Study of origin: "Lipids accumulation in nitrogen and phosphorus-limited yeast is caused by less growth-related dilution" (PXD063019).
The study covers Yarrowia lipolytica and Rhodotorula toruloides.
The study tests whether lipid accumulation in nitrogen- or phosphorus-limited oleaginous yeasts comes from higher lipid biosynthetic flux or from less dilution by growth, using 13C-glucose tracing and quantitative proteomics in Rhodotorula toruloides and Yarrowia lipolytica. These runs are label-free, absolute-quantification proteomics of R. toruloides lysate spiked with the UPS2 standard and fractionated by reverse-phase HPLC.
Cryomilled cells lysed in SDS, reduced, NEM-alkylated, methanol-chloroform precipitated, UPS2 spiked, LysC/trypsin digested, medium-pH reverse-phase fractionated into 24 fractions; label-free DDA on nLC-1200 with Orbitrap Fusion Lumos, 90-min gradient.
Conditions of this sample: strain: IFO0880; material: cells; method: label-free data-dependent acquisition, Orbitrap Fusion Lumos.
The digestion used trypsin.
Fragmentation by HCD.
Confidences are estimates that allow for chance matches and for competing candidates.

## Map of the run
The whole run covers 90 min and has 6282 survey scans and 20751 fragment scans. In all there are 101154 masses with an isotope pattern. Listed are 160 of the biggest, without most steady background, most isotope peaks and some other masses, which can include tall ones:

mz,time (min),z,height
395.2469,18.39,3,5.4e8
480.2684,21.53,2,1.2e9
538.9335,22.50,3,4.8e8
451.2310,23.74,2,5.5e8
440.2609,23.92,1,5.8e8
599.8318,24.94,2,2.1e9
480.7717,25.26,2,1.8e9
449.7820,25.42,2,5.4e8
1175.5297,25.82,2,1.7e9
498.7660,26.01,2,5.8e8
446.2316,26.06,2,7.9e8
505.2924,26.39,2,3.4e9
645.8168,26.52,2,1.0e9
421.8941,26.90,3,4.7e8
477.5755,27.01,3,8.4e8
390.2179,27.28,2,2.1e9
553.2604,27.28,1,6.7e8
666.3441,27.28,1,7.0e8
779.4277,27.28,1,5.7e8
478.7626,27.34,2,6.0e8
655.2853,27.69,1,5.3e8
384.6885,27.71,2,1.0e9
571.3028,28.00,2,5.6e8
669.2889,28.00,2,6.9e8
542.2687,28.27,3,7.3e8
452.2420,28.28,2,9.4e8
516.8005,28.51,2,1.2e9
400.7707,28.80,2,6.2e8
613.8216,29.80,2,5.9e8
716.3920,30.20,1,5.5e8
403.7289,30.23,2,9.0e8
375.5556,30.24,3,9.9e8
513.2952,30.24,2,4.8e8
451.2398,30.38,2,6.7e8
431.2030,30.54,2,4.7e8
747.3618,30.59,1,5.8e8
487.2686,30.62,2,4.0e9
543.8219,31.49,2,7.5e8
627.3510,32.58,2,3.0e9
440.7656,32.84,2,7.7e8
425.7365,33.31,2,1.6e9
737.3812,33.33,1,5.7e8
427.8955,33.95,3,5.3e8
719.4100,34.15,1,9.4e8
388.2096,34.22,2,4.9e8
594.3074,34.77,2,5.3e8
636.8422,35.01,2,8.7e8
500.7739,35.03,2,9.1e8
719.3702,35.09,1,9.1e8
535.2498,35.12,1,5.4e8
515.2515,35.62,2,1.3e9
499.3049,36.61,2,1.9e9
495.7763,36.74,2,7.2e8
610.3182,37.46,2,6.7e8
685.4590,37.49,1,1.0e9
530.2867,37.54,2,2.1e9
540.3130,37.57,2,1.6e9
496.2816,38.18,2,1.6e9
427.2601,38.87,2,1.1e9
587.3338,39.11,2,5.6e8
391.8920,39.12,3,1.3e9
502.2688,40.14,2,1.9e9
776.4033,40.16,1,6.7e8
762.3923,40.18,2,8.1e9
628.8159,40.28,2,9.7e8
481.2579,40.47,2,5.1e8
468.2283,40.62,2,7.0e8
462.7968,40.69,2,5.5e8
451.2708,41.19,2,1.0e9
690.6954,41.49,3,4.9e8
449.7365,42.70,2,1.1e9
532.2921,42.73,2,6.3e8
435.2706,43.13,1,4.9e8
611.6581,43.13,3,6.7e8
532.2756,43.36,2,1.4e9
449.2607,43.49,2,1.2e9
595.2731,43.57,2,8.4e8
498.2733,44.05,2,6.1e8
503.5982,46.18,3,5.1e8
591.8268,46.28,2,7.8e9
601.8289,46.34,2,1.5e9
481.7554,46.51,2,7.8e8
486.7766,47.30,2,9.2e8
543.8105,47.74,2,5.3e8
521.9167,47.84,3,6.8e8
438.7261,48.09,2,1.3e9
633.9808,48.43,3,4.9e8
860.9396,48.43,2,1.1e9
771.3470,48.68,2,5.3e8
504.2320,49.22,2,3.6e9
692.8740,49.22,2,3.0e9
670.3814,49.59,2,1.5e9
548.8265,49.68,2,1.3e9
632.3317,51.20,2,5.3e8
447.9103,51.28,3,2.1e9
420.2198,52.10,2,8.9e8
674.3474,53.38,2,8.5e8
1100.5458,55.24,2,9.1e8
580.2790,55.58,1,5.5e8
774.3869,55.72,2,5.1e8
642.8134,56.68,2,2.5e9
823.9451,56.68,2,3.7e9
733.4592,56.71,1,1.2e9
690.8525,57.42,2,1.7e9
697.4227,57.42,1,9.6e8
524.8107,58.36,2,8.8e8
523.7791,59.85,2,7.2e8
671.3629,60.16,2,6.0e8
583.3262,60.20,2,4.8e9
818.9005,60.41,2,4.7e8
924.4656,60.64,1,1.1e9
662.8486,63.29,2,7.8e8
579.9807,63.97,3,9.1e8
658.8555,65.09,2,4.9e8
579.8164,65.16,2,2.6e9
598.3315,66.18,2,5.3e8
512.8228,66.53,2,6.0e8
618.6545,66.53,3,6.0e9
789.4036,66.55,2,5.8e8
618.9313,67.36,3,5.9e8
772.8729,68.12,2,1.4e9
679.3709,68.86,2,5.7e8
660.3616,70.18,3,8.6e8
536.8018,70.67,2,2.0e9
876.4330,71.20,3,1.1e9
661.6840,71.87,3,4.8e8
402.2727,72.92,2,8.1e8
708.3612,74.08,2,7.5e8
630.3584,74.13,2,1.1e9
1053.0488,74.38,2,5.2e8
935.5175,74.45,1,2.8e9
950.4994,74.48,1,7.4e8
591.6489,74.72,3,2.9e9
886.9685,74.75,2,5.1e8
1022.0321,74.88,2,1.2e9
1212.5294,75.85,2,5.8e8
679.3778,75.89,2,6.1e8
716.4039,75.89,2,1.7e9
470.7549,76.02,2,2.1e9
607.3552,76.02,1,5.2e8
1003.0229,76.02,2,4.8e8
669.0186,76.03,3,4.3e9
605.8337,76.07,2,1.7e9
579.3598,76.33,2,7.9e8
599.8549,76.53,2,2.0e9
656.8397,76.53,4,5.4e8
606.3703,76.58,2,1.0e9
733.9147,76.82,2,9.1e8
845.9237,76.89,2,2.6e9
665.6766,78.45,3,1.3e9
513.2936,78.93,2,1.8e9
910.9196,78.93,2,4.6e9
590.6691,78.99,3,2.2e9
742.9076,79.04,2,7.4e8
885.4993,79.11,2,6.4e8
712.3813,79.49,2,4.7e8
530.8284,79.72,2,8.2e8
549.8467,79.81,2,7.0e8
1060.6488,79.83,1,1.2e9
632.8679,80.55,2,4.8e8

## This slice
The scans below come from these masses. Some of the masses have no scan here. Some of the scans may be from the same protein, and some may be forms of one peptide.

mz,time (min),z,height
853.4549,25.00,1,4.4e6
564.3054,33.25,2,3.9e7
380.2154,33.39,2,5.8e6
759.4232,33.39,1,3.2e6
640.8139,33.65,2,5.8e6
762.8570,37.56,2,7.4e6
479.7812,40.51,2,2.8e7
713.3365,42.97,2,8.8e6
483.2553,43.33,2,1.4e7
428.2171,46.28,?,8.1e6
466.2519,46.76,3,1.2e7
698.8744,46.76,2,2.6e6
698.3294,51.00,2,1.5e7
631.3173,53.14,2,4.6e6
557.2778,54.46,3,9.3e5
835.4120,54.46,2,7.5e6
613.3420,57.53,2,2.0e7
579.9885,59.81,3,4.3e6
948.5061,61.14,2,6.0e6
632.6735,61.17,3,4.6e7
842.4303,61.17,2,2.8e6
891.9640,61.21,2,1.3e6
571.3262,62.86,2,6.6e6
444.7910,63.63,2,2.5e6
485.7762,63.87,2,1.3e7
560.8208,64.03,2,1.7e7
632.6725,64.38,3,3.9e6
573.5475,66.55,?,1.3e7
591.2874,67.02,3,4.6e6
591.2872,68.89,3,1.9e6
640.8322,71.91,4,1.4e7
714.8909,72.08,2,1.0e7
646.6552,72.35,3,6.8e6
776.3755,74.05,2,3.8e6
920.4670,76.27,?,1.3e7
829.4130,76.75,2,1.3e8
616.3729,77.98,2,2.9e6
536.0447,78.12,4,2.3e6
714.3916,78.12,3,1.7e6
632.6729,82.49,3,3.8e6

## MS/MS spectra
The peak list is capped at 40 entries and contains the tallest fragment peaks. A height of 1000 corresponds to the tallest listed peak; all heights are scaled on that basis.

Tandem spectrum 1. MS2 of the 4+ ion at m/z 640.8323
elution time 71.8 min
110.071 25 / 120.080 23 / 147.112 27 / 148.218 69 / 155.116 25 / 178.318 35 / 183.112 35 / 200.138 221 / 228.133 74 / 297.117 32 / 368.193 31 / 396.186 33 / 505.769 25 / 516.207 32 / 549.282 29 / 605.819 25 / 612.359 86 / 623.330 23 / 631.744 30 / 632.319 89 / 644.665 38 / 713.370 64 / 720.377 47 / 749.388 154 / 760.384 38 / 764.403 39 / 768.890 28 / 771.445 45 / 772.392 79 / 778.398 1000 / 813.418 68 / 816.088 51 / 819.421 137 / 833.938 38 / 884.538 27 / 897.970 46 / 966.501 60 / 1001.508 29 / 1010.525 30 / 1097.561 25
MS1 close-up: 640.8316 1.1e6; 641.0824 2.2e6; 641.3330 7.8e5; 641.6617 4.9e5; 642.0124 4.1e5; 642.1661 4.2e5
Matches: no confident match

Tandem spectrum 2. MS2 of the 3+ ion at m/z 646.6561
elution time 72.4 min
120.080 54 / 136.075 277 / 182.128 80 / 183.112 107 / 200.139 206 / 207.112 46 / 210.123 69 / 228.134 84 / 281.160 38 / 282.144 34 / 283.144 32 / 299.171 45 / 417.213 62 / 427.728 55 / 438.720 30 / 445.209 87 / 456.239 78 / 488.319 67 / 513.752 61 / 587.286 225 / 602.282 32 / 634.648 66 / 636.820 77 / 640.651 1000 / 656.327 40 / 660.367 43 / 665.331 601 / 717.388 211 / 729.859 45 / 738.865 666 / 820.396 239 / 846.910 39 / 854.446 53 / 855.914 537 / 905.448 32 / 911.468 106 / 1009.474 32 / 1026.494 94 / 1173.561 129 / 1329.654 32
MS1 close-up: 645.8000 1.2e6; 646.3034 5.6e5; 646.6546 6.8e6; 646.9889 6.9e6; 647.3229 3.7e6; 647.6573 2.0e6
Matches:
1) QVAYFGVFDGHGGDLISR (0.99)
Source protein: Protein phosphatase 2C (PP2C)-like domain-containing protein (FGENESH: predicted gene_16.19, A0A0K3CR00)
Annotated peaks:
120.080: immonium F
136.075: immonium Y
200.139: a2
210.123: b2-H2O
228.134: b2
281.160: b3-H2O
282.144: b3-NH3
299.171: b3
427.728: y8^2+
445.209: b4-NH3
456.239: y9^2+
488.319: y4
513.752: y10^2+
587.286: y11^2+
602.282: b11-H2O^2+
636.820: y12^2+
640.651: precursor-H2O^3+
656.327: y13-H2O^2+
660.367: y6
665.331: y13^2+
717.388: y7
729.859: y14-H2O^2+
738.865: y14^2+
820.396: y15^2+
846.910: y16-H2O^2+
854.446: y8
855.914: y16^2+
905.448: y17^2+
911.468: y9
1009.474: b9-H2O
1026.494: y10
1173.561: y11
1329.654: y13

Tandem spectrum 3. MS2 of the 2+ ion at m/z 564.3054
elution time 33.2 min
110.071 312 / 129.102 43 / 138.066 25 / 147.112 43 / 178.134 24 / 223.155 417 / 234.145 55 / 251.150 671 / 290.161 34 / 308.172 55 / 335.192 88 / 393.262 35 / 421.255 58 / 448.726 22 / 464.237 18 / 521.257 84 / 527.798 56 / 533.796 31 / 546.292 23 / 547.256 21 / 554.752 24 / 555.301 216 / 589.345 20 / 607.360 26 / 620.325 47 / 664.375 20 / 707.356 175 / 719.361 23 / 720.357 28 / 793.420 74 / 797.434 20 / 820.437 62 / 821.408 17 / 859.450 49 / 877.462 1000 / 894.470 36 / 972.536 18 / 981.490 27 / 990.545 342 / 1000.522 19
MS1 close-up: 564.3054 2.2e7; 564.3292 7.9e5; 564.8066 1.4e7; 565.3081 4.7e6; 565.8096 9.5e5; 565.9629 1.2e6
Matches:
1) HLGISVGETSK (0.99)
Source protein: Thioredoxin-like [2Fe-2S] ferredoxin-domain containing protein (AAT19DRAFT_13214, A0A2T0ADW8)
Annotated peaks:
110.071: immonium H
129.102: y1-H2O
147.112: y1
223.155: a2
234.145: y2
251.150: b2
290.161: b3-H2O
308.172: b3
335.192: y3
393.262: a4
421.255: b4
464.237: y4
521.257: y5
555.301: precursor-H2O^2+
589.345: b6-H2O
607.360: b6
620.325: y6
664.375: b7
707.356: y7
793.420: b8
820.437: y8
859.450: y9-H2O
877.462: y9
894.470: b9
972.536: y10-H2O
990.545: y10

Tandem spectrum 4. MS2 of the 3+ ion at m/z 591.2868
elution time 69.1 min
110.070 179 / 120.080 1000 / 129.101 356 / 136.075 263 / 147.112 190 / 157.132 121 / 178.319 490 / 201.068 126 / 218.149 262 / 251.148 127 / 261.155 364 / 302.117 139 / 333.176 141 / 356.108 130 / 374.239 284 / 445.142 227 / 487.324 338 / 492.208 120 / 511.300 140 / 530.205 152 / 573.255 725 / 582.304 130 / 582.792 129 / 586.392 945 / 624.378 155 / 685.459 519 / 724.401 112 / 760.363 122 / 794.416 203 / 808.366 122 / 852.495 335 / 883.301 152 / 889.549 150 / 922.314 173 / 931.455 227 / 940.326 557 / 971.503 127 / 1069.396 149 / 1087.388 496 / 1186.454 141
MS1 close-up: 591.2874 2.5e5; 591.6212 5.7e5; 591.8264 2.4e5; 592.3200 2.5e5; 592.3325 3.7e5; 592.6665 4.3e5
Matches:
1) EDEHDAGEGFVVLLNK (0.99)
Source protein: BY PROTMAP: gi|472582942|gb|EMS20604.1| Apa2p [Rhodosporidium toruloides NP11] gi|647396725|emb|CDR39191.1| RHTO0S04e02652g1_1 [Rhodosporidium toruloides] (FGENESH: predicted gene_9.250, A0A0K3CJB5)
Annotated peaks:
110.070: immonium H
120.080: immonium F
129.101: y1-H2O
147.112: y1
261.155: y2
356.108: b3-H2O
374.239: y3
487.324: y4
586.392: y5
685.459: y6
883.301: b8
889.549: y8
922.314: b9-H2O
940.326: b9
1069.396: b10-H2O
1087.388: b10
1186.454: b11

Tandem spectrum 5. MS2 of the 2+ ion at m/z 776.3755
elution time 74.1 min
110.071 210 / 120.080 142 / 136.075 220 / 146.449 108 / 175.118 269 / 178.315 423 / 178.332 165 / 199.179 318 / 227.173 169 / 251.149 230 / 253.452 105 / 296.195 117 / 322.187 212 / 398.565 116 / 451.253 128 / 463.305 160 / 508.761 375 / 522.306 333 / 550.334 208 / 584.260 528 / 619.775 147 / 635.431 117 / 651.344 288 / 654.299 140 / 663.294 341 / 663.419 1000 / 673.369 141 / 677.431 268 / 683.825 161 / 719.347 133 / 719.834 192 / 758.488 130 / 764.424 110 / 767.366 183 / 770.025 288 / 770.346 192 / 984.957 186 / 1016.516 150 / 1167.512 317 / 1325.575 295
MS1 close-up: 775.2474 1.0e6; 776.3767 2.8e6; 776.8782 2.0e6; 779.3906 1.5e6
Matches:
1) ILSAC(triox)DHLESLFR (0.90)
Source protein: Ubiquinone biosynthesis monooxygenase COQ6, mitochondrial (COQ6, A0A2T0A611)
Annotated peaks:
110.071: immonium H
120.080: immonium F
175.118: y1
199.179: a2
227.173: b2
251.149: internal HL
296.195: b3-H2O
322.187: y2
451.253: y7^2+
508.761: y8^2+
522.306: y4
584.260: y9^2+
619.775: y10^2+
651.344: y5
663.294: y11^2+
719.834: y12^2+
764.424: y6
767.366: precursor-H2O^2+
1016.516: y8
1167.512: y9
1325.575: y11

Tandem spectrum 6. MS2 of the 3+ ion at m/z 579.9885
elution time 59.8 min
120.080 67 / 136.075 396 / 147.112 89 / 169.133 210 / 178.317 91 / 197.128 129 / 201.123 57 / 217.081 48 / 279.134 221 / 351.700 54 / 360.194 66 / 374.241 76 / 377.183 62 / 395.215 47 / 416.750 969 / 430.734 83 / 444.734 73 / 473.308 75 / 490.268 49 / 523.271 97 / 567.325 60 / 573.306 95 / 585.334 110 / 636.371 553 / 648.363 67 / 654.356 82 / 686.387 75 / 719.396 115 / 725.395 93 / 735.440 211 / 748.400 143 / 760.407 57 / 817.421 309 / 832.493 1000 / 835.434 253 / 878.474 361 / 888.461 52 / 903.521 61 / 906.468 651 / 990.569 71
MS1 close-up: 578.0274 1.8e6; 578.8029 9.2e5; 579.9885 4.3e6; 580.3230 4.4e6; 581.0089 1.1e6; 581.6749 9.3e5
Matches:
1) LRDLSYSAPVYVNIK (0.99)
Source protein: DNA-directed RNA polymerase subunit beta (Rt10032_c15g5549, A0A511KMB6)
Annotated peaks:
136.075: immonium Y
147.112: y1
169.133: internal PV-CO
197.128: internal PV
201.123: internal LS
360.194: internal PVY
374.241: y3
377.183: internal YVN
416.750: y7^2+
444.734: b8-H2O^2+
473.308: y4
490.268: internal YVNI
567.325: b5-H2O
573.306: internal PVYVN
585.334: b5
636.371: y5
686.387: internal PVYVNI
735.440: y6
748.400: b6
817.421: b7-H2O
832.493: y7
835.434: b7
878.474: a8
888.461: b8-H2O
903.521: y8
906.468: b8
990.569: y9

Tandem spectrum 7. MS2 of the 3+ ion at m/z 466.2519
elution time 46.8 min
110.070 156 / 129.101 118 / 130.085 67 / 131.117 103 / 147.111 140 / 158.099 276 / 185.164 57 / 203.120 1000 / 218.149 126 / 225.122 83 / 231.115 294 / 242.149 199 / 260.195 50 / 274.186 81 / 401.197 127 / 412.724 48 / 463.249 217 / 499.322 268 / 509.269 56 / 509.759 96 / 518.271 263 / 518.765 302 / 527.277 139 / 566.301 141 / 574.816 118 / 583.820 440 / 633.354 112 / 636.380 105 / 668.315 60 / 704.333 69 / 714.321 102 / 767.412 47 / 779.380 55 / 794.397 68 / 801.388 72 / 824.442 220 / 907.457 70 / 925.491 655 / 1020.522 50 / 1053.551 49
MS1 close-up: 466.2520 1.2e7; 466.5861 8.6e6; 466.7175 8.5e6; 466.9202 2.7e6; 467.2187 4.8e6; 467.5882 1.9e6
Matches:
1) MVLQTGMHPAALK (0.99)
Source protein: Pyrroline-5-carboxylate reductase (AAT19DRAFT_13432, A0A2T0AEI1)
Annotated peaks:
110.070: immonium H
129.101: y1-H2O
130.085: y1-NH3
147.111: y1
203.120: a2
231.115: b2
242.149: internal LQ
260.195: y2
412.724: y8^2+
463.249: y9^2+
499.322: y5
518.271: y10-H2O^2+
518.765: y10-NH3^2+
527.277: y10^2+
574.816: y11-H2O^2+
583.820: y11^2+
633.354: y12^2+
636.380: y6
767.412: y7
824.442: y8
925.491: y9
1053.551: y10

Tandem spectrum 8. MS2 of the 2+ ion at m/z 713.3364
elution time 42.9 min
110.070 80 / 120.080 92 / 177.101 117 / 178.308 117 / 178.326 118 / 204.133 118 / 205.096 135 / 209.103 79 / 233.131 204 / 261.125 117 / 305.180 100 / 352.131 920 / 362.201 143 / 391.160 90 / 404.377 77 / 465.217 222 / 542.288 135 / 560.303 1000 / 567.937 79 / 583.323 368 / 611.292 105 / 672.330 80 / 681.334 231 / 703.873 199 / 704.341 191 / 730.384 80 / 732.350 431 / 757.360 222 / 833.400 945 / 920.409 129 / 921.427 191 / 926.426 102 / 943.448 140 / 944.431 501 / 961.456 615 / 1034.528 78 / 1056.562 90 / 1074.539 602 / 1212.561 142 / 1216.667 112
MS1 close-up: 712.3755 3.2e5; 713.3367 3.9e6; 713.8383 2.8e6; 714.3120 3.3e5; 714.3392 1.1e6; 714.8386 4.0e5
Matches:
1) GFM(ox)IQTGDPTGTGK (0.99)
Source protein: Peptidyl-prolyl cis-trans isomerase (Rt10032_c07g3300, A0A511KFZ2)
Annotated peaks:
120.080: immonium F
177.101: a2
204.133: y2
205.096: b2
233.131: internal M(ox)I-CO
261.125: internal M(ox)I
305.180: y3
352.131: b3
362.201: y4
465.217: b4
542.288: y6-H2O
560.303: y6
611.292: y12^2+
681.334: precursor-CH4SO^2+
732.350: y8
833.400: y9
943.448: y10-H2O
944.431: y10-NH3
961.456: y10
1074.539: y11

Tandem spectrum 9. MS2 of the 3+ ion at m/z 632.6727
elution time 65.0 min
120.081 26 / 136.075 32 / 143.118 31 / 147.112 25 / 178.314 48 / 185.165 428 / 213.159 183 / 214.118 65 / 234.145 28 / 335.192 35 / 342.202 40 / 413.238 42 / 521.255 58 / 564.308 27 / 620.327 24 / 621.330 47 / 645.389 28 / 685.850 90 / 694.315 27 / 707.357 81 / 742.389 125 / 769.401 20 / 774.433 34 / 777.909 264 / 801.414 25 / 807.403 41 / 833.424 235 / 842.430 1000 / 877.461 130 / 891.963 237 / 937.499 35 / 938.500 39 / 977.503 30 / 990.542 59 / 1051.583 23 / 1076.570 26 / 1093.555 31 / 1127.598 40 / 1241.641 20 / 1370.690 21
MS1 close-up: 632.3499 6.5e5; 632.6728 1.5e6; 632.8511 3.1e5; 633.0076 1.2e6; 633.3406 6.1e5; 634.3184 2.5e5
Against scan 3, the neutral mass is about 768.40 Da heavier. Shared peaks include scan 3's y1, y2, y3, y5, y6, y7, y9 and y10. Moved by the same mass: scan 3's b3 to 1076.570 (b10 here).
Matches:
1) IVEAIENHLGISVGETSK (0.99)
Source protein: Thioredoxin-like [2Fe-2S] ferredoxin-domain containing protein (AAT19DRAFT_13214, A0A2T0ADW8)
Annotated peaks:
147.112: y1
185.165: a2
213.159: b2
234.145: y2
335.192: y3
342.202: b3
413.238: b4
521.255: y5
564.308: y11^2+
620.327: y6
621.330: y12^2+
685.850: y13^2+
707.357: y7
742.389: y14^2+
769.401: b7
777.909: y15^2+
833.424: y16-H2O^2+
842.430: y16^2+
877.461: y9
891.963: y17^2+
990.542: y10
1076.570: b10
1127.598: y11
1241.641: y12
1370.690: y13

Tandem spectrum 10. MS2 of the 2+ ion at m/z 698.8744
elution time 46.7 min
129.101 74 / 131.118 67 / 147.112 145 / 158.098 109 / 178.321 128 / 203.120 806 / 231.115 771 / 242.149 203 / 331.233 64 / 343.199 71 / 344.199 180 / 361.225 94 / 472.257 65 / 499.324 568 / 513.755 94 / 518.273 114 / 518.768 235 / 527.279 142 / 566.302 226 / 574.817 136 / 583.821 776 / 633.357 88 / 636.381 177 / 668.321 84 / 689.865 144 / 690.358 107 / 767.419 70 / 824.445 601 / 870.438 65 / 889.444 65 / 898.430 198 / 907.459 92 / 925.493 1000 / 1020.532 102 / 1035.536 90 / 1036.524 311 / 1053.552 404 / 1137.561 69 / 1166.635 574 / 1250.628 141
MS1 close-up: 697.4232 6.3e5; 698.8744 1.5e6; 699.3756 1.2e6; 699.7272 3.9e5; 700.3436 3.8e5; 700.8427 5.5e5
Same neutral mass as scan 7, in a different charge state and at about the same time. Recurring here: scan 7's y6, y7, y8, y9, y10, y10^2+, y11^2+ and y12^2+.
Matches:
1) MVLQTGMHPAALK (0.99)
Source protein: Pyrroline-5-carboxylate reductase (AAT19DRAFT_13432, A0A2T0AEI1)
Annotated peaks:
129.101: y1-H2O
147.112: y1
203.120: a2
231.115: b2
242.149: internal LQ
331.233: y3
343.199: internal LQT
344.199: b3
472.257: b4
499.324: y5
518.273: y10-H2O^2+
518.768: y10-NH3^2+
527.279: y10^2+
574.817: y11-H2O^2+
583.821: y11^2+
633.357: y12^2+
636.381: y6
689.865: precursor-H2O^2+
690.358: precursor-NH3^2+
767.419: y7
824.445: y8
870.438: a8
898.430: b8
925.493: y9
1035.536: y10-H2O
1036.524: y10-NH3
1053.552: y10
1137.561: b11
1166.635: y11
1250.628: b12

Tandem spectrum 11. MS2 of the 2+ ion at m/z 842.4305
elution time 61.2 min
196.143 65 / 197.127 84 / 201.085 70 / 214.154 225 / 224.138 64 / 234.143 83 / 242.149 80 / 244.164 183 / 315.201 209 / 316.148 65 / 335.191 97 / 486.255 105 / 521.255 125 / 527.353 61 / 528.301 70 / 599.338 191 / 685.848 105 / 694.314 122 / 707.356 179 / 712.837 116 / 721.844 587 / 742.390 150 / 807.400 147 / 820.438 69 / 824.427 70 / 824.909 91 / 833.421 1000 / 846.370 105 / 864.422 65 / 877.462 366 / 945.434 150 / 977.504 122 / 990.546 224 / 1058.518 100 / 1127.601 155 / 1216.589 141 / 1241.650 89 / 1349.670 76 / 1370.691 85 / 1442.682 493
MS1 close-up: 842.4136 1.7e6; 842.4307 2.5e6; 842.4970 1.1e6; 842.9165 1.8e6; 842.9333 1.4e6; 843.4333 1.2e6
Relative to scan 9, the neutral mass is about 212.15 Da lighter. The peaks in common include scan 9's y7, y9, y10, y11, y12, y13, y13^2+ and y14^2+. Shifted by that mass: scan 9's b4 to 201.085 (b2 here), b10 to 864.422 (b8 here).
Matches:
1) EAIENHLGISVGETSK (0.99)
Source protein: Thioredoxin-like [2Fe-2S] ferredoxin-domain containing protein (AAT19DRAFT_13214, A0A2T0ADW8)
Annotated peaks:
201.085: b2
234.143: y2
335.191: y3
521.255: y5
685.848: y13^2+
694.314: b6
707.356: y7
742.390: y14^2+
807.400: b7
820.438: y8
833.421: precursor-H2O^2+
864.422: b8
877.462: y9
977.504: b9
990.546: y10
1127.601: y11
1241.650: y12
1349.670: b13
1370.691: y13

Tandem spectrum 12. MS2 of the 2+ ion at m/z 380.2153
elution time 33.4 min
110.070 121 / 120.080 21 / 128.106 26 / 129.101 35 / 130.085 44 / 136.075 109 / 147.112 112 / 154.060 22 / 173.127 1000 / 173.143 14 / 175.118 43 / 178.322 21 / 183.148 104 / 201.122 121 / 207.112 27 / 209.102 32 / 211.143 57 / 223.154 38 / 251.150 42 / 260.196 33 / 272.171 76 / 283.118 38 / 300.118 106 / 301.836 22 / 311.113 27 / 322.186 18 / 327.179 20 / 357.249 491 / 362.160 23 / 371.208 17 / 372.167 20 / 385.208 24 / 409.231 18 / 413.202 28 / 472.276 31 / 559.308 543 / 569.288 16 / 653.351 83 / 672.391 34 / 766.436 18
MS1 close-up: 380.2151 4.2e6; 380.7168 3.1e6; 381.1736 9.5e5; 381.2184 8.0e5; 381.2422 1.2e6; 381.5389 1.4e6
Matches:
1) SLSDPIK (0.99)
Source protein: DNA-directed RNA polymerase subunit beta (Rt10032_c15g5549, A0A511KMB6)
Annotated peaks:
129.101: y1-H2O
130.085: y1-NH3
147.112: y1
173.127: a2
183.148: internal PI-CO
201.122: b2
211.143: internal PI
260.196: y2
300.118: internal SDP
357.249: y3
371.208: precursor-H2O^2+
413.202: internal LSDP
472.276: y4
559.308: y5
672.391: y6
Further peaks fit a co-eluting peptide: YAHLPFHPR/3 at m/z 379.87, with y1 175.118, y2 272.171, b3 372.167, y3 409.231, y5 653.351, y6 766.436

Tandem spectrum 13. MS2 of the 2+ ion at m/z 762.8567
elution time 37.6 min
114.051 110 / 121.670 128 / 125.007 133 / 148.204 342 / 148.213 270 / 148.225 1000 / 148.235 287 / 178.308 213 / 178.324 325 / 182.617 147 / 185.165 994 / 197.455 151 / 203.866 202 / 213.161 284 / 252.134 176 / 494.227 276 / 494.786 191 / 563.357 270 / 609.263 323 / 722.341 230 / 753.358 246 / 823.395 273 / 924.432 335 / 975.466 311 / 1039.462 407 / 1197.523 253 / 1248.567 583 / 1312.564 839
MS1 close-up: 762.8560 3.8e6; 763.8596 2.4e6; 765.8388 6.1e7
Matches:
1) VIDGTDTTLDAM(ox)EK (0.99)
Source protein: Peptidyl-prolyl cis-trans isomerase (Rt10032_c07g3300, A0A511KFZ2)
Annotated peaks:
185.165: a2
213.161: b2
494.227: y4
609.263: y5
722.341: y6
823.395: y7
924.432: y8
975.466: y9-CH4SO
1039.462: y9
1197.523: y11
1248.567: y12-CH4SO
1312.564: y12

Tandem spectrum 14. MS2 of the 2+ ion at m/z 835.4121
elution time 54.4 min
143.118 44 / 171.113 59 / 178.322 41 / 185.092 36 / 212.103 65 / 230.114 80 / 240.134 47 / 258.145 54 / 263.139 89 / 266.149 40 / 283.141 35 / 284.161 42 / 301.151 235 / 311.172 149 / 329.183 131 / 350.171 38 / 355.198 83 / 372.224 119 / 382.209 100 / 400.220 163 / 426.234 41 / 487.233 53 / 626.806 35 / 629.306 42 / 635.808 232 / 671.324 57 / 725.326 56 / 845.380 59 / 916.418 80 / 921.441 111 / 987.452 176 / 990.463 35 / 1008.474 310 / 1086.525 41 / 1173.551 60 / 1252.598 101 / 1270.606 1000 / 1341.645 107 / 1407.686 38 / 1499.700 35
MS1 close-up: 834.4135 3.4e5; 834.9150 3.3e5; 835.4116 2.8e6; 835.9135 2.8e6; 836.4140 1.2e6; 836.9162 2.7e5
Matches:
1) VASAAPSVAASEAAHSPF (0.99)
Source protein: ubiquitinyl hydrolase 1 (FGENESH: predicted gene_1.391, A0A0K3C7S1)
Annotated peaks:
143.118: a2
171.113: b2
185.092: internal PS
212.103: internal ASA-H2O
230.114: internal ASA
240.134: b3-H2O
258.145: b3
263.139: y2
266.149: internal PSV-H2O
284.161: internal PSV
301.151: internal ASAA
311.172: b4-H2O
329.183: b4
350.171: y3
355.198: internal APSV
372.224: a5
382.209: b5-H2O
400.220: b5
426.234: internal PSVAA
487.233: y4
626.806: y13-H2O^2+
629.306: y6
635.808: y13^2+
671.324: y14^2+
845.380: y8
916.418: y9
987.452: y10
1086.525: y11
1173.551: y12
1252.598: y13-H2O
1270.606: y13
1341.645: y14
1407.686: b16
1499.700: y16

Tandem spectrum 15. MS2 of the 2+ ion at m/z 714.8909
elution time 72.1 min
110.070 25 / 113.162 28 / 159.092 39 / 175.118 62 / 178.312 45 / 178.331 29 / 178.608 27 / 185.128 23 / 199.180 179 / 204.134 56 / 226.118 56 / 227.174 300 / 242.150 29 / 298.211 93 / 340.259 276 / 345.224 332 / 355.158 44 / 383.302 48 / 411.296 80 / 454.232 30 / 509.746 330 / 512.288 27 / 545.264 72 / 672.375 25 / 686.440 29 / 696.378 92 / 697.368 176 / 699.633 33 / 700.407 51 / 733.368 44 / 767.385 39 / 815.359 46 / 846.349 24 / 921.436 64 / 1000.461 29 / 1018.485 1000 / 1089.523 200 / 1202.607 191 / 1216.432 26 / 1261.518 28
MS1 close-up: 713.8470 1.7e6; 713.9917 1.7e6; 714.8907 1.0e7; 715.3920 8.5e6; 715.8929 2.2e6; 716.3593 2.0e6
Matches:
1) LLLAPGMSEALEGK (0.90)
Source protein: Pyrroline-5-carboxylate reductase (AAT19DRAFT_13432, A0A2T0AEI1)
Annotated peaks:
185.128: internal LA
199.180: a2
204.134: y2
226.118: internal APG
227.174: b2
298.211: internal LLA
340.259: b3
383.302: a4
411.296: b4
509.746: y10^2+
545.264: y11^2+
733.368: y7
921.436: y9
1018.485: y10
1089.523: y11
1202.607: y12

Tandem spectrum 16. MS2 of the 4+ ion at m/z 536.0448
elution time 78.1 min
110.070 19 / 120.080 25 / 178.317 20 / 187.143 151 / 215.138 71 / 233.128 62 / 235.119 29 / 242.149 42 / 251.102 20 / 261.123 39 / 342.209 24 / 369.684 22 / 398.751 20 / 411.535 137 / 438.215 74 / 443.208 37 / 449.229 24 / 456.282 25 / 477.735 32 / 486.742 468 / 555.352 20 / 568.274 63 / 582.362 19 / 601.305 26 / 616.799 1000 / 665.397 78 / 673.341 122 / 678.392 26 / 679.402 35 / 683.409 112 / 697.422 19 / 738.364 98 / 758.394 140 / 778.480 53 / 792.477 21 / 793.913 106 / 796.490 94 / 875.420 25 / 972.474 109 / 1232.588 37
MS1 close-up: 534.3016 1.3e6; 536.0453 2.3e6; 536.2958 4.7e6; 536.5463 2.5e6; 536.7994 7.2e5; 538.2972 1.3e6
Matches:
1) TLLGAVAGLIPYPHHNQSPR (0.99)
Source protein: DNA-directed RNA polymerase subunit beta (Rt10032_c15g5549, A0A511KMB6)
Annotated peaks:
110.070: immonium H
187.143: a2
215.138: b2
233.128: internal PY-CO
235.119: internal PH
242.149: internal LGA
261.123: internal PY
369.684: y6^2+
411.535: y10^3+
438.215: y7^2+
449.229: y11^3+
456.282: b5
477.735: y8-H2O^2+
486.742: y8^2+
555.352: b6
568.274: y9^2+
601.305: y5
616.799: y10^2+
665.397: b8-H2O
673.341: y11^2+
683.409: b8
738.364: y6
758.394: y13^2+
778.480: b9-H2O
793.913: y14^2+
796.490: b9
875.420: y7
972.474: y8
1232.588: y10

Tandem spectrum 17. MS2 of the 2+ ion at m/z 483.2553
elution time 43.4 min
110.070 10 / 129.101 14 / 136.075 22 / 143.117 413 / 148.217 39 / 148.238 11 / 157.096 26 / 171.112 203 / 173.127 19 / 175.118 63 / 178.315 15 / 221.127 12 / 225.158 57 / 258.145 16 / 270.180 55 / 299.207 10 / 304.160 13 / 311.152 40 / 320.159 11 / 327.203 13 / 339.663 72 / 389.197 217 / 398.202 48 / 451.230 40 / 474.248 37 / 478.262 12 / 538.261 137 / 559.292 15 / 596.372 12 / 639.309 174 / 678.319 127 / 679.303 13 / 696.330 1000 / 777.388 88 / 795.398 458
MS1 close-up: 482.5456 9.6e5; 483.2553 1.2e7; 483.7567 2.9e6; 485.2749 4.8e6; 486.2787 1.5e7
Matches:
1) GLVGTSFER (0.99)
Source protein: ubiquitinyl hydrolase 1 (FGENESH: predicted gene_1.391, A0A0K3C7S1)
Annotated peaks:
129.101: internal VG-CO
143.117: a2
157.096: internal VG
171.112: b2
175.118: y1
258.145: internal VGT
270.180: b3
299.207: a4
304.160: y2
311.152: y5-H2O^2+
320.159: y5^2+
327.203: b4
339.663: y6-H2O^2+
389.197: y7-H2O^2+
398.202: y7^2+
451.230: y3
474.248: precursor-H2O^2+
538.261: y4
639.309: y5
678.319: y6-H2O
679.303: y6-NH3
696.330: y6
777.388: y7-H2O
795.398: y7

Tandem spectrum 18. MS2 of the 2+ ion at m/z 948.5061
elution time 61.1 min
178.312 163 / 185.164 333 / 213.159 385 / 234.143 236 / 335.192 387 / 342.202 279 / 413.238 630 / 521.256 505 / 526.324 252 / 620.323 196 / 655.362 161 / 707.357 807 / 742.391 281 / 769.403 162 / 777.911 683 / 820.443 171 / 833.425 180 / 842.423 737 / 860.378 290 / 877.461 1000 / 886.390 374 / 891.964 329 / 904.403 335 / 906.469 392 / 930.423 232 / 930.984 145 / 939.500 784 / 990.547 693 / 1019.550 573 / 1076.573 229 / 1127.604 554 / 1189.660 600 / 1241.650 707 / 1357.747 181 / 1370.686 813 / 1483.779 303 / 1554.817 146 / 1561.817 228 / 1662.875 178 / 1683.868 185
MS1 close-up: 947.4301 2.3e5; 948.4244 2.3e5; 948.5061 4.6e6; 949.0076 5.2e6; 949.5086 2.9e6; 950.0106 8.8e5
The same neutral mass as scan 9, in a different charge state, but 4 min earlier. Shared peaks include that scan's y10, y11, y12, y13, y14^2+, y15^2+, y16^2+ and y17^2+.
Matches:
1) IVEAIENHLGISVGETSK (0.99)
Source protein: Thioredoxin-like [2Fe-2S] ferredoxin-domain containing protein (AAT19DRAFT_13214, A0A2T0ADW8)
Annotated peaks:
185.164: a2
213.159: b2
234.143: y2
335.192: y3
342.202: b3
413.238: b4
521.256: y5
526.324: b5
620.323: y6
655.362: b6
707.357: y7
742.391: y14^2+
769.403: b7
777.911: y15^2+
820.443: y8
833.425: y16-H2O^2+
842.423: y16^2+
877.461: y9
891.964: y17^2+
906.469: b8
939.500: precursor-H2O^2+
990.547: y10
1019.550: b9
1076.573: b10
1127.604: y11
1189.660: b11
1241.650: y12
1357.747: b13-H2O
1370.686: y13
1483.779: y14
1554.817: y15
1561.817: b15
1662.875: b16
1683.868: y16

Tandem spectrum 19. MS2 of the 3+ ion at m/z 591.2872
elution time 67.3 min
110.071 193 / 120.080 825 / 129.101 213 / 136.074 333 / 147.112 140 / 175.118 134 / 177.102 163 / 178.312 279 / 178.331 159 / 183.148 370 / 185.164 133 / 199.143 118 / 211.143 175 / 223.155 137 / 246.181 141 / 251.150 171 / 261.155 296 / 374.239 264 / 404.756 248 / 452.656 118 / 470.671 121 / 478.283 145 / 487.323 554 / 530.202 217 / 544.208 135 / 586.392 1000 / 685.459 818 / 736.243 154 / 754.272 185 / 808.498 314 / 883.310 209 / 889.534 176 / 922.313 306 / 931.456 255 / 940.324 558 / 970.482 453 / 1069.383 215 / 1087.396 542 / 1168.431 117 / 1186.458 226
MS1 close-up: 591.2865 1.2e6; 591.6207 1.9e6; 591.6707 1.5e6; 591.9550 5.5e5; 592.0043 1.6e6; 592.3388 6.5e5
The same precursor as scan 4, but 2 min earlier. The peaks in common include that scan's b11, y1, y2, y3, y4, y5, y6 and y8.
Matches:
1) EDEHDAGEGFVVLLNK (0.99)
Source protein: BY PROTMAP: gi|472582942|gb|EMS20604.1| Apa2p [Rhodosporidium toruloides NP11] gi|647396725|emb|CDR39191.1| RHTO0S04e02652g1_1 [Rhodosporidium toruloides] (FGENESH: predicted gene_9.250, A0A0K3CJB5)
Annotated peaks:
110.071: immonium H
120.080: immonium F
129.101: y1-H2O
147.112: y1
199.143: internal VV
261.155: y2
374.239: y3
470.671: b9^2+
487.323: y4
544.208: b10^2+
586.392: y5
685.459: y6
736.243: b7-H2O
754.272: b7
883.310: b8
889.534: y8
922.313: b9-H2O
940.324: b9
1069.383: b10-H2O
1087.396: b10
1186.458: b11

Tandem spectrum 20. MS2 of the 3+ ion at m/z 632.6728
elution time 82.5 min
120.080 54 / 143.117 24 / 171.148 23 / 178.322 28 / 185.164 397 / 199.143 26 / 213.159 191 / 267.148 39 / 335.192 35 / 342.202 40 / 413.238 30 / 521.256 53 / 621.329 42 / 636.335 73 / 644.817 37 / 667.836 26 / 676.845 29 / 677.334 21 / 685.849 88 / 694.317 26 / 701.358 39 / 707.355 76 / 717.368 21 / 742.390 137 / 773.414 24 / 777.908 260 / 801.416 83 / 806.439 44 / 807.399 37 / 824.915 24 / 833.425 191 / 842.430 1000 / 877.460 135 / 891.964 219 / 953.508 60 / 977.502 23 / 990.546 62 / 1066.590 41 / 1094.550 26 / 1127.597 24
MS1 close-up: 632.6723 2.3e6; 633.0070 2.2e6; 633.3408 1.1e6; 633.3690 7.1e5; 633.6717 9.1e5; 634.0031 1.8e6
Same precursor as scan 9, but 17 min later. Shared peaks include scan 9's y10, y11, y12^2+, y13^2+, y14^2+, y15^2+, y16^2+ and y17^2+.
Matches:
1) IVEAIENHLGISVGETSK (0.99)
Source protein: Thioredoxin-like [2Fe-2S] ferredoxin-domain containing protein (AAT19DRAFT_13214, A0A2T0ADW8)
Annotated peaks:
185.164: a2
213.159: b2
335.192: y3
342.202: b3
413.238: b4
521.256: y5
621.329: y12^2+
676.845: y13-H2O^2+
677.334: y13-NH3^2+
685.849: y13^2+
707.355: y7
742.390: y14^2+
777.908: y15^2+
833.425: y16-H2O^2+
842.430: y16^2+
877.460: y9
891.964: y17^2+
990.546: y10
1127.597: y11

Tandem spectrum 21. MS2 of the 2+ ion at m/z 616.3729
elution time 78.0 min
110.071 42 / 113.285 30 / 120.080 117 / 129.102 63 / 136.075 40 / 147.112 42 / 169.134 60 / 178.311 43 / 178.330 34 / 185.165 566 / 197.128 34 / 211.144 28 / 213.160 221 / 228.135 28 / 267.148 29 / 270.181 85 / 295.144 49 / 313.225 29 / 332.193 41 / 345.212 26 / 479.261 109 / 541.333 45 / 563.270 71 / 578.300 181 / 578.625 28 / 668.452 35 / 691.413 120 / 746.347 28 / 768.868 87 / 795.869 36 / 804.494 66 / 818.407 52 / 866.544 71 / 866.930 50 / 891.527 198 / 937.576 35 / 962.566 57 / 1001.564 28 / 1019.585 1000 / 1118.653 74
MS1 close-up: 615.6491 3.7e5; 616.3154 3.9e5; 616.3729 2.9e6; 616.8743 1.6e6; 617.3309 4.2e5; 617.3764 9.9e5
Matches:
1) LVGASLLVFANK (0.99)
Source protein: ADP-ribosylation factor family-domain containing protein (AAT19DRAFT_13962, A0A2T0AAA1)
Annotated peaks:
120.080: immonium F
129.102: y1-H2O
147.112: y1
185.165: a2
213.160: b2
228.135: internal VGA
270.181: b3
332.193: y3
479.261: y4
541.333: b6
691.413: y6
804.494: y7
891.527: y8
962.566: y9
1019.585: y10
1118.653: y11

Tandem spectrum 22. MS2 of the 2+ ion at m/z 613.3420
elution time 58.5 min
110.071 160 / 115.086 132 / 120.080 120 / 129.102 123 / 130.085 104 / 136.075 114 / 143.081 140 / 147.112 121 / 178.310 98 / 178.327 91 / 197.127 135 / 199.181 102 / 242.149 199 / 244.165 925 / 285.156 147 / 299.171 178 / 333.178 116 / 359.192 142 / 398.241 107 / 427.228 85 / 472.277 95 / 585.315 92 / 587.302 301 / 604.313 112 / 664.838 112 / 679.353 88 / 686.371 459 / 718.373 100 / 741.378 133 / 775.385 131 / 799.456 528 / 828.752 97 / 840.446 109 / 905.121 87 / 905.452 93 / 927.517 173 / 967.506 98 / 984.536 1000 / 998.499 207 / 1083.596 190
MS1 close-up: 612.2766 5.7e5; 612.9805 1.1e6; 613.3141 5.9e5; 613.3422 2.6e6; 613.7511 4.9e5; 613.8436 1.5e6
Matches:
1) AAVGQLVDIDPK (0.99)
Source protein: ubiquitinyl hydrolase 1 (FGENESH: predicted gene_1.391, A0A0K3C7S1)
Annotated peaks:
115.086: a2
129.102: y1-H2O
130.085: y1-NH3
143.081: b2
147.112: y1
242.149: b3
244.165: y2
285.156: internal VGQ
299.171: b4
359.192: y3
398.241: internal VGQL
427.228: b5
472.277: y4
587.302: y5
686.371: y6
799.456: y7
927.517: y8
967.506: y9-NH3
984.536: y9
1083.596: y10

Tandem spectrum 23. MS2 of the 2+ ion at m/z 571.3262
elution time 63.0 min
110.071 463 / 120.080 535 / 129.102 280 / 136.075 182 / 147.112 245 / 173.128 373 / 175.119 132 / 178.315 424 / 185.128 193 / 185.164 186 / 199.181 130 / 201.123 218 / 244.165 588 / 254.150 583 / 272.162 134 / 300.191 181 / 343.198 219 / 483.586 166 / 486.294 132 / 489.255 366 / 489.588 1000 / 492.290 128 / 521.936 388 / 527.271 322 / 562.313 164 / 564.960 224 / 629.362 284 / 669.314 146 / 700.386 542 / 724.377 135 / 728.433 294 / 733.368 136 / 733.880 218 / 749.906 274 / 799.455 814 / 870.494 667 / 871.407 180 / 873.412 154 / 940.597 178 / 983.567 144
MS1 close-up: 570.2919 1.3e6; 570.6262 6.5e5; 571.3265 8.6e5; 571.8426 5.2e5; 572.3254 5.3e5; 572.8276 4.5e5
Matches:
1) GTLAVDLEVPK (0.99)
Source protein: ubiquitinyl hydrolase 1 (FGENESH: predicted gene_1.391, A0A0K3C7S1)
Annotated peaks:
129.102: y1-H2O
147.112: y1
244.165: y2
254.150: b3-H2O
272.162: b3
343.198: b4
492.290: y9^2+
700.386: y6
799.455: y7
870.494: y8
983.567: y9

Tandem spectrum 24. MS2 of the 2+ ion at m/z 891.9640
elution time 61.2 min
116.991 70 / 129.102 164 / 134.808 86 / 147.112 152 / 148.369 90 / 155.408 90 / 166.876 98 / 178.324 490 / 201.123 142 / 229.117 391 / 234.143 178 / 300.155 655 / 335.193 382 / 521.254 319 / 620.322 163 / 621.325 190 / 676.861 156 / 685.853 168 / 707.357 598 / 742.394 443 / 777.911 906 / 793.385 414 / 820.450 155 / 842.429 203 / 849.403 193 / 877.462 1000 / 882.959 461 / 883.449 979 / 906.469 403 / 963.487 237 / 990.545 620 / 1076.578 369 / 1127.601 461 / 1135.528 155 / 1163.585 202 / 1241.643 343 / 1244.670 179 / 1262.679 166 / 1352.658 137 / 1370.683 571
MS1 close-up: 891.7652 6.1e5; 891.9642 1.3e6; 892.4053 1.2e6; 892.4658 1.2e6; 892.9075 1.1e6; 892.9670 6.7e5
Relative to scan 11, this peptide measures about 99.07 Da heavier. The two peak together, so the shorter may have broken off the longer in the ion source. The peaks in common include scan 11's y8, y9, y10, y11, y12, y13, y13^2+ and y14^2+. Shifted by that mass: that scan's b2 to 300.155 (b3 here), b6 to 793.385 (b7 here), b7 to 906.469 (b8 here), b8 to 963.487 (b9 here), b9 to 1076.578 (b10 here).
Matches:
1) VEAIENHLGISVGETSK (0.99)
Source protein: Thioredoxin-like [2Fe-2S] ferredoxin-domain containing protein (AAT19DRAFT_13214, A0A2T0ADW8)
Annotated peaks:
129.102: y1-H2O
147.112: y1
201.123: a2
229.117: b2
234.143: y2
300.155: b3
335.193: y3
521.254: y5
620.322: y6
621.325: y12^2+
685.853: y13^2+
707.357: y7
742.394: y14^2+
777.911: y15^2+
793.385: b7
820.450: y8
842.429: y16^2+
877.462: y9
882.959: precursor-H2O^2+
883.449: precursor-NH3^2+
906.469: b8
963.487: b9
990.545: y10
1076.578: b10
1127.601: y11
1163.585: b11
1241.643: y12
1244.670: b12-H2O
1262.679: b12
1352.658: y13-H2O
1370.683: y13

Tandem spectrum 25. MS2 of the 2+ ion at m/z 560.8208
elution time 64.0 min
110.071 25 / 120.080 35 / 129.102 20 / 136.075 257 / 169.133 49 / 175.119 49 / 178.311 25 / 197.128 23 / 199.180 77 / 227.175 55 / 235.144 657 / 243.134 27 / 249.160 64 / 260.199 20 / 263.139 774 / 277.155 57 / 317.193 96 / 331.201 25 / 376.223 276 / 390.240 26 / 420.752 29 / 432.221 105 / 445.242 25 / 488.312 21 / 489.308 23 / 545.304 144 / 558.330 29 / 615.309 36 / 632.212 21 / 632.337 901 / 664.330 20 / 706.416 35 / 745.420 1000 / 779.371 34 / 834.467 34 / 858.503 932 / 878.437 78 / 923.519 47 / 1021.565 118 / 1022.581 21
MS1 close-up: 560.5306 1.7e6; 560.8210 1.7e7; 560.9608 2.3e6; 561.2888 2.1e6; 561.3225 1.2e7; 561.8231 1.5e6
Matches:
1) VYILSIDAAR (0.99)
Source protein: Chromatin remodelling complex Rsc7/Swp82 subunit-domain containing protein (AAT19DRAFT_9381, A0A2T0A217)
Annotated peaks:
136.075: immonium Y
175.119: y1
199.180: internal IL-CO
227.175: internal IL
235.144: a2
249.160: internal YI-CO
263.139: b2
277.155: internal YI
317.193: y3
376.223: b3
390.240: internal YIL
420.752: y8-H2O^2+
432.221: y4
489.308: b4
545.304: y5
558.330: b5-H2O
615.309: y6-NH3
632.337: y6
745.420: y7
858.503: y8
1021.565: y9

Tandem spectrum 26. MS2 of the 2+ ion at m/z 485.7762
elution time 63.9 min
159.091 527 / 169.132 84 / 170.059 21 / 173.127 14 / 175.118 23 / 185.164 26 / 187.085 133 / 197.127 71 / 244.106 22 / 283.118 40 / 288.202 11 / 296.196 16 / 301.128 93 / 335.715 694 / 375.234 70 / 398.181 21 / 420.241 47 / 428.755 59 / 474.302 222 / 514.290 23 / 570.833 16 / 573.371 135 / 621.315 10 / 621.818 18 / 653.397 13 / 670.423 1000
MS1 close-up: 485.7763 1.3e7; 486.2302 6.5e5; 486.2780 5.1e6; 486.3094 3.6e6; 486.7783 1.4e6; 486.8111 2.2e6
Matches:
1) GGWPVVSLR (0.99)
Source protein: Ubiquinone biosynthesis monooxygenase COQ6, mitochondrial (COQ6, A0A2T0A611)
Annotated peaks:
159.091: immonium W
169.132: internal PV-CO
175.118: y1
197.127: internal PV
244.106: internal GW
283.118: b3-H2O
288.202: y2
296.196: internal PVV
301.128: b3
335.715: y6^2+
375.234: y3
398.181: b4
420.241: y7-NH3^2+
428.755: y7^2+
474.302: y4
573.371: y5
653.397: y6-NH3
670.423: y6

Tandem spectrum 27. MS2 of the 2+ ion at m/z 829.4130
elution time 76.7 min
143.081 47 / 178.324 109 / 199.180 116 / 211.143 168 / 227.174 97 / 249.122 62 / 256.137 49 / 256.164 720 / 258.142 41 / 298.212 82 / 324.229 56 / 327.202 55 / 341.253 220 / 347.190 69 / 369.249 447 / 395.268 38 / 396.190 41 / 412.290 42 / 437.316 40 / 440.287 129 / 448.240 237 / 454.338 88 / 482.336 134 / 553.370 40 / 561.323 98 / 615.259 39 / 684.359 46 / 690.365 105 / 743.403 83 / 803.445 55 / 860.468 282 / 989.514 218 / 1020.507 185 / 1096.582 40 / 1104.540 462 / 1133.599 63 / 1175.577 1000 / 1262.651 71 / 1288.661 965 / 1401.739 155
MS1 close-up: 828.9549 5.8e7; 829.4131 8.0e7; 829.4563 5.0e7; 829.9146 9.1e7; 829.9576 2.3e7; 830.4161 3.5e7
Matches:
1) TFFELGGYGPSVEVR (0.90)
Source protein: Pyrroline-5-carboxylate reductase (AAT19DRAFT_13432, A0A2T0AEI1)
Annotated peaks:
249.122: b2
396.190: b3
743.403: y7
1020.507: y10
1133.599: y11
1262.651: y12

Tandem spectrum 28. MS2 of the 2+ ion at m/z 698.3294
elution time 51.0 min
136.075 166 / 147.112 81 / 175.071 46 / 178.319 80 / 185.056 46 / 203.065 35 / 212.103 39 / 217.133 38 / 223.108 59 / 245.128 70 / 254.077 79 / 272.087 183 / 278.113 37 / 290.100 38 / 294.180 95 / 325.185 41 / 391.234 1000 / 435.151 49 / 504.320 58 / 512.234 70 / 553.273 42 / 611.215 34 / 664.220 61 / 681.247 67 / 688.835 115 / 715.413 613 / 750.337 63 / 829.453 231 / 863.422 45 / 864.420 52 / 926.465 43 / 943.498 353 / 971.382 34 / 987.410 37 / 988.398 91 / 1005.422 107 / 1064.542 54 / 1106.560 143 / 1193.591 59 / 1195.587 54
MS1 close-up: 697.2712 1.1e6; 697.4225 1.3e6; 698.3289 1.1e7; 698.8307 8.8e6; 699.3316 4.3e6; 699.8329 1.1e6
Matches:
1) N(deam)SSYNNPNIPFK (0.98)
Source protein: Thioredoxin-like [2Fe-2S] ferredoxin-domain containing protein (AAT19DRAFT_13214, A0A2T0ADW8)
Annotated peaks:
136.075: immonium Y
147.112: y1
175.071: a2
185.056: b2-H2O
203.065: b2
212.103: internal NP
217.133: internal PF-CO
245.128: internal PF
272.087: b3-H2O
278.113: internal YN
290.100: b3
294.180: y2
325.185: internal PNI
391.234: y3
435.151: b4-H2O
504.320: y4
664.220: b6-NH3
681.247: b6
715.413: y6
829.453: y7
926.465: y8-NH3
943.498: y8
987.410: b9-H2O
988.398: b9-NH3
1005.422: b9
1106.560: y9
1193.591: y10

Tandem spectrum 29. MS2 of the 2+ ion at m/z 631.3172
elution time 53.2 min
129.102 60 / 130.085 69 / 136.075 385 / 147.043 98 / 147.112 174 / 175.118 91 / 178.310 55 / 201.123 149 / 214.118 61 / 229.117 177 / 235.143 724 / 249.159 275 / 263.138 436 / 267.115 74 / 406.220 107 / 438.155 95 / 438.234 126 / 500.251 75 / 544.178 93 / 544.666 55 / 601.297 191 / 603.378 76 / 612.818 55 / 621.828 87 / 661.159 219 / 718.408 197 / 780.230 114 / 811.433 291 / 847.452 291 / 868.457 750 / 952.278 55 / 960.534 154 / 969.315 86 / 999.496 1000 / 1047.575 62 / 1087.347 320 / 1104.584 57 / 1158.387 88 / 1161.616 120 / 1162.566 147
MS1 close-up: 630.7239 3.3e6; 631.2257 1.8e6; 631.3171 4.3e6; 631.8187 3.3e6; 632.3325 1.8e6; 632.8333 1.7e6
Matches:
1) VYMGPIYYQK (0.99)
Source protein: DNA-directed RNA polymerase subunit beta (Rt10032_c15g5549, A0A511KMB6)
Annotated peaks:
129.102: y1-H2O
130.085: y1-NH3
136.075: immonium Y
147.112: y1
235.143: a2
263.138: b2
406.220: y6^2+
438.234: y3
500.251: y8^2+
601.297: y4
811.433: y6
868.457: y7
999.496: y8
1162.566: y9

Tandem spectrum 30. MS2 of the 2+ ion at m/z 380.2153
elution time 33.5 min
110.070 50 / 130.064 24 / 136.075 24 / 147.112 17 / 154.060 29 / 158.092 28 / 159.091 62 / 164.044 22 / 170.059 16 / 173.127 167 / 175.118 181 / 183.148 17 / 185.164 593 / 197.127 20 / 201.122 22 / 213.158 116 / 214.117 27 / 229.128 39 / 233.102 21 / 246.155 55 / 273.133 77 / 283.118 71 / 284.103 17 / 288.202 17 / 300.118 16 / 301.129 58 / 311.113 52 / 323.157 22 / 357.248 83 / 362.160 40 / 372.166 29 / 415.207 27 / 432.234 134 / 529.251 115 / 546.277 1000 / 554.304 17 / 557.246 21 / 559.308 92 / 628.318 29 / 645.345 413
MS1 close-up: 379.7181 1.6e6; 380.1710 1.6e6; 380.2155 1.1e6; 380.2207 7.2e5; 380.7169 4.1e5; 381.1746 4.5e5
Same precursor as scan 12 and at about the same time. Recurring here: scan 12's b2, y1, y3 and y5.
Matches:
1) SLSDPIK (0.60)
Source protein: DNA-directed RNA polymerase subunit beta (Rt10032_c15g5549, A0A511KMB6), if the peptide is right
Annotated peaks:
147.112: y1
173.127: a2
201.122: b2
357.248: y3
559.308: y5

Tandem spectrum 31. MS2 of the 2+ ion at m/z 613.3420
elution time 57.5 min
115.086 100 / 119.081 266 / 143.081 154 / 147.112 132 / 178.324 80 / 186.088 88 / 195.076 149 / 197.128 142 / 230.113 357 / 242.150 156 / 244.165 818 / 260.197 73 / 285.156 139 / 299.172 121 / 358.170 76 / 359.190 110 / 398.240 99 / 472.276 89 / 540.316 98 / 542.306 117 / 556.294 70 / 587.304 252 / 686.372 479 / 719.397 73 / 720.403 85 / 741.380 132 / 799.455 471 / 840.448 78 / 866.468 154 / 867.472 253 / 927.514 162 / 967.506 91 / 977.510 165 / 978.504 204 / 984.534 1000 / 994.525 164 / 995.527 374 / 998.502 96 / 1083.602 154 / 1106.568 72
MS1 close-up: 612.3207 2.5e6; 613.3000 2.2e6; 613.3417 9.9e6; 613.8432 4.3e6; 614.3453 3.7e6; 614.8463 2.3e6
The same precursor as scan 22. The peaks in common include that scan's y3, y4, y5, y6, y7, y8, y9 and y10.
Matches:
1) AAVGQLVDIDPK (0.99)
Source protein: ubiquitinyl hydrolase 1 (FGENESH: predicted gene_1.391, A0A0K3C7S1)
Annotated peaks:
115.086: a2
143.081: b2
147.112: y1
186.088: internal GQ
242.150: b3
244.165: y2
285.156: internal VGQ
299.172: b4
359.190: y3
398.240: internal VGQL
472.276: y4
540.316: b6
542.306: y10^2+
587.304: y5
686.372: y6
799.455: y7
927.514: y8
967.506: y9-NH3
984.534: y9
1083.602: y10

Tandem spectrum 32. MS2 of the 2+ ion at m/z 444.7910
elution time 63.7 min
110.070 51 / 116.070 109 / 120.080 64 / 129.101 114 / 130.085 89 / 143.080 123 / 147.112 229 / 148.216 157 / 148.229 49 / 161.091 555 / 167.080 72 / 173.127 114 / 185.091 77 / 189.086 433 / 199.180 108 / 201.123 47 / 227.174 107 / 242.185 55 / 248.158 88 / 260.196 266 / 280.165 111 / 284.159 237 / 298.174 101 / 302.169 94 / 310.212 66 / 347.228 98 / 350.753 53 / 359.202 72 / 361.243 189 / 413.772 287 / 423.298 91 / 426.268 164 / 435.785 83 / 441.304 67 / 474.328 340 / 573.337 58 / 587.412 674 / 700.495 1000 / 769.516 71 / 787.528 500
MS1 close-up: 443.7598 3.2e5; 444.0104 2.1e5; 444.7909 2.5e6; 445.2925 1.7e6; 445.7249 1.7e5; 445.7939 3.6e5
Matches:
1) TSLLLTIK (0.99)
Source protein: RHTO0S09e03862g1_1 (FGENESH: predicted gene_11.186, A0A061B4J3)
Annotated peaks:
129.101: y1-H2O
130.085: y1-NH3
147.112: y1
161.091: a2
173.127: internal SL-CO
189.086: b2
199.180: internal LL-CO
201.123: internal SL
227.174: internal LL
242.185: y2-H2O
260.196: y2
284.159: b3-H2O
302.169: b3
350.753: y6^2+
361.243: y3
435.785: precursor-H2O^2+
441.304: internal LLLT
474.328: y4
587.412: y5
700.495: y6
769.516: y7-H2O
787.528: y7

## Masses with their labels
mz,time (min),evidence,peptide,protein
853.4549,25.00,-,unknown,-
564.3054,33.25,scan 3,HLGISVGETSK,Thioredoxin-like [2Fe-2S] ferredoxin-domain containing protein (A0A2T0ADW8)
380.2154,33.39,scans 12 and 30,SLSDPIK,DNA-directed RNA polymerase subunit beta (A0A511KMB6)
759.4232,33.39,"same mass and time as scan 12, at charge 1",SLSDPIK,DNA-directed RNA polymerase subunit beta (A0A511KMB6)
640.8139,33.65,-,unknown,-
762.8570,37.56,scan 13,VIDGTDTTLDAM(ox)EK,Peptidyl-prolyl cis-trans isomerase (A0A511KFZ2)
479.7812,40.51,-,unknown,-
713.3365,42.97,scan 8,GFM(ox)IQTGDPTGTGK,Peptidyl-prolyl cis-trans isomerase (A0A511KFZ2)
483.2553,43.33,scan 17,GLVGTSFER,ubiquitinyl hydrolase 1 (A0A0K3C7S1)
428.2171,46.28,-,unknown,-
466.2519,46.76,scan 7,MVLQTGMHPAALK,Pyrroline-5-carboxylate reductase (A0A2T0AEI1)
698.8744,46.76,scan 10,MVLQTGMHPAALK,Pyrroline-5-carboxylate reductase (A0A2T0AEI1)
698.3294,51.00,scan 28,N(deam)SSYNNPNIPFK,Thioredoxin-like [2Fe-2S] ferredoxin-domain containing protein (A0A2T0ADW8)
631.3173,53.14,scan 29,VYMGPIYYQK,DNA-directed RNA polymerase subunit beta (A0A511KMB6)
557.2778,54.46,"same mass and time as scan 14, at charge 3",VASAAPSVAASEAAHSPF,ubiquitinyl hydrolase 1 (A0A0K3C7S1)
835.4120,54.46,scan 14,VASAAPSVAASEAAHSPF,ubiquitinyl hydrolase 1 (A0A0K3C7S1)
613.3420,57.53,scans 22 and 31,AAVGQLVDIDPK,ubiquitinyl hydrolase 1 (A0A0K3C7S1)
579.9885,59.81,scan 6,LRDLSYSAPVYVNIK,DNA-directed RNA polymerase subunit beta (A0A511KMB6)
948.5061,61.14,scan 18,IVEAIENHLGISVGETSK,Thioredoxin-like [2Fe-2S] ferredoxin-domain containing protein (A0A2T0ADW8)
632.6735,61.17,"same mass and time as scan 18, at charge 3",IVEAIENHLGISVGETSK,Thioredoxin-like [2Fe-2S] ferredoxin-domain containing protein (A0A2T0ADW8)
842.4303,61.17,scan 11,EAIENHLGISVGETSK,Thioredoxin-like [2Fe-2S] ferredoxin-domain containing protein (A0A2T0ADW8)
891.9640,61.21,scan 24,VEAIENHLGISVGETSK,Thioredoxin-like [2Fe-2S] ferredoxin-domain containing protein (A0A2T0ADW8)
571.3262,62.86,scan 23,GTLAVDLEVPK,ubiquitinyl hydrolase 1 (A0A0K3C7S1)
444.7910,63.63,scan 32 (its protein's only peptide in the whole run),TSLLLTIK,RHTO0S09e03862g1_1 (A0A061B4J3) (rests on one peptide)
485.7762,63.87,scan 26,GGWPVVSLR,COQ6
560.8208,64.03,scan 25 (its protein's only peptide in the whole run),VYILSIDAAR,Chromatin remodelling complex Rsc7/Swp82 subunit-domain containing protein (A0A2T0A217) (rests on one peptide)
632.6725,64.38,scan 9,IVEAIENHLGISVGETSK,Thioredoxin-like [2Fe-2S] ferredoxin-domain containing protein (A0A2T0ADW8)
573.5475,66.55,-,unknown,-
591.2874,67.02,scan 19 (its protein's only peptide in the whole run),EDEHDAGEGFVVLLNK,BY PROTMAP: gi|472582942|gb|EMS20604.1| Apa2p [Rhodosporidium toruloides NP11] gi|647396725|emb|CDR39191.1| RHTO0S04e02652g1_1 [Rhodosporidium toruloides] (A0A0K3CJB5) (rests on one peptide)
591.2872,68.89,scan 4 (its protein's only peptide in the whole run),EDEHDAGEGFVVLLNK,BY PROTMAP: gi|472582942|gb|EMS20604.1| Apa2p [Rhodosporidium toruloides NP11] gi|647396725|emb|CDR39191.1| RHTO0S04e02652g1_1 [Rhodosporidium toruloides] (A0A0K3CJB5) (rests on one peptide)
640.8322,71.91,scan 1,unknown,-
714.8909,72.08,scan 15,LLLAPGMSEALEGK,Pyrroline-5-carboxylate reductase (A0A2T0AEI1)
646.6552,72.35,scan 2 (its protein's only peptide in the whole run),QVAYFGVFDGHGGDLISR,Protein phosphatase 2C (PP2C)-like domain-containing protein (A0A0K3CR00) (rests on one peptide)
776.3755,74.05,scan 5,ILSAC(triox)DHLESLFR,COQ6
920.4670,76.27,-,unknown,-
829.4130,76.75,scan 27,TFFELGGYGPSVEVR,Pyrroline-5-carboxylate reductase (A0A2T0AEI1)
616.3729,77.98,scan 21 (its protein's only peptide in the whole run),LVGASLLVFANK,ADP-ribosylation factor family-domain containing protein (A0A2T0AAA1) (rests on one peptide)
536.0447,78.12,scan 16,TLLGAVAGLIPYPHHNQSPR,DNA-directed RNA polymerase subunit beta (A0A511KMB6)
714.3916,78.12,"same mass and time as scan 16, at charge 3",TLLGAVAGLIPYPHHNQSPR,DNA-directed RNA polymerase subunit beta (A0A511KMB6)
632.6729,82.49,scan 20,IVEAIENHLGISVGETSK,Thioredoxin-like [2Fe-2S] ferredoxin-domain containing protein (A0A2T0ADW8)

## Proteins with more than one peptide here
- Scans 3, 9, 11, 18, 20, 24 and 28: 5 peptides of Thioredoxin-like [2Fe-2S] ferredoxin-domain containing protein (AAT19DRAFT_13214, A0A2T0ADW8). These scans cover residues 31-42 and 139-156 of its 241 residues.
- Scans 5 and 26: 2 peptides of Ubiquinone biosynthesis monooxygenase COQ6, mitochondrial (COQ6, A0A2T0A611). These scans cover residues 233-241 and 529-541 of its 630 residues.
- Scans 6, 12, 16 and 29: 4 peptides of DNA-directed RNA polymerase subunit beta (Rt10032_c15g5549, A0A511KMB6). These scans cover residues 165-171, 254-268, 838-857 and 1182-1191 of its 1312 residues. Scan 30 may belong here too.
- Scans 7, 10, 15 and 27: 3 peptides of Pyrroline-5-carboxylate reductase (AAT19DRAFT_13432, A0A2T0AEI1). These scans cover residues 99-113, 140-153 and 279-291 of its 334 residues.
- Scans 8 and 13: 2 peptides of Peptidyl-prolyl cis-trans isomerase (Rt10032_c07g3300, A0A511KFZ2). These scans cover residues 48-61 and 146-159 of its 188 residues.
- Scans 14, 17, 22, 23 and 31: 4 peptides of ubiquitinyl hydrolase 1 (FGENESH: predicted gene_1.391, A0A0K3C7S1). These scans cover residues 230-238, 680-690, 699-710 and 1278-1295 of its 1438 residues.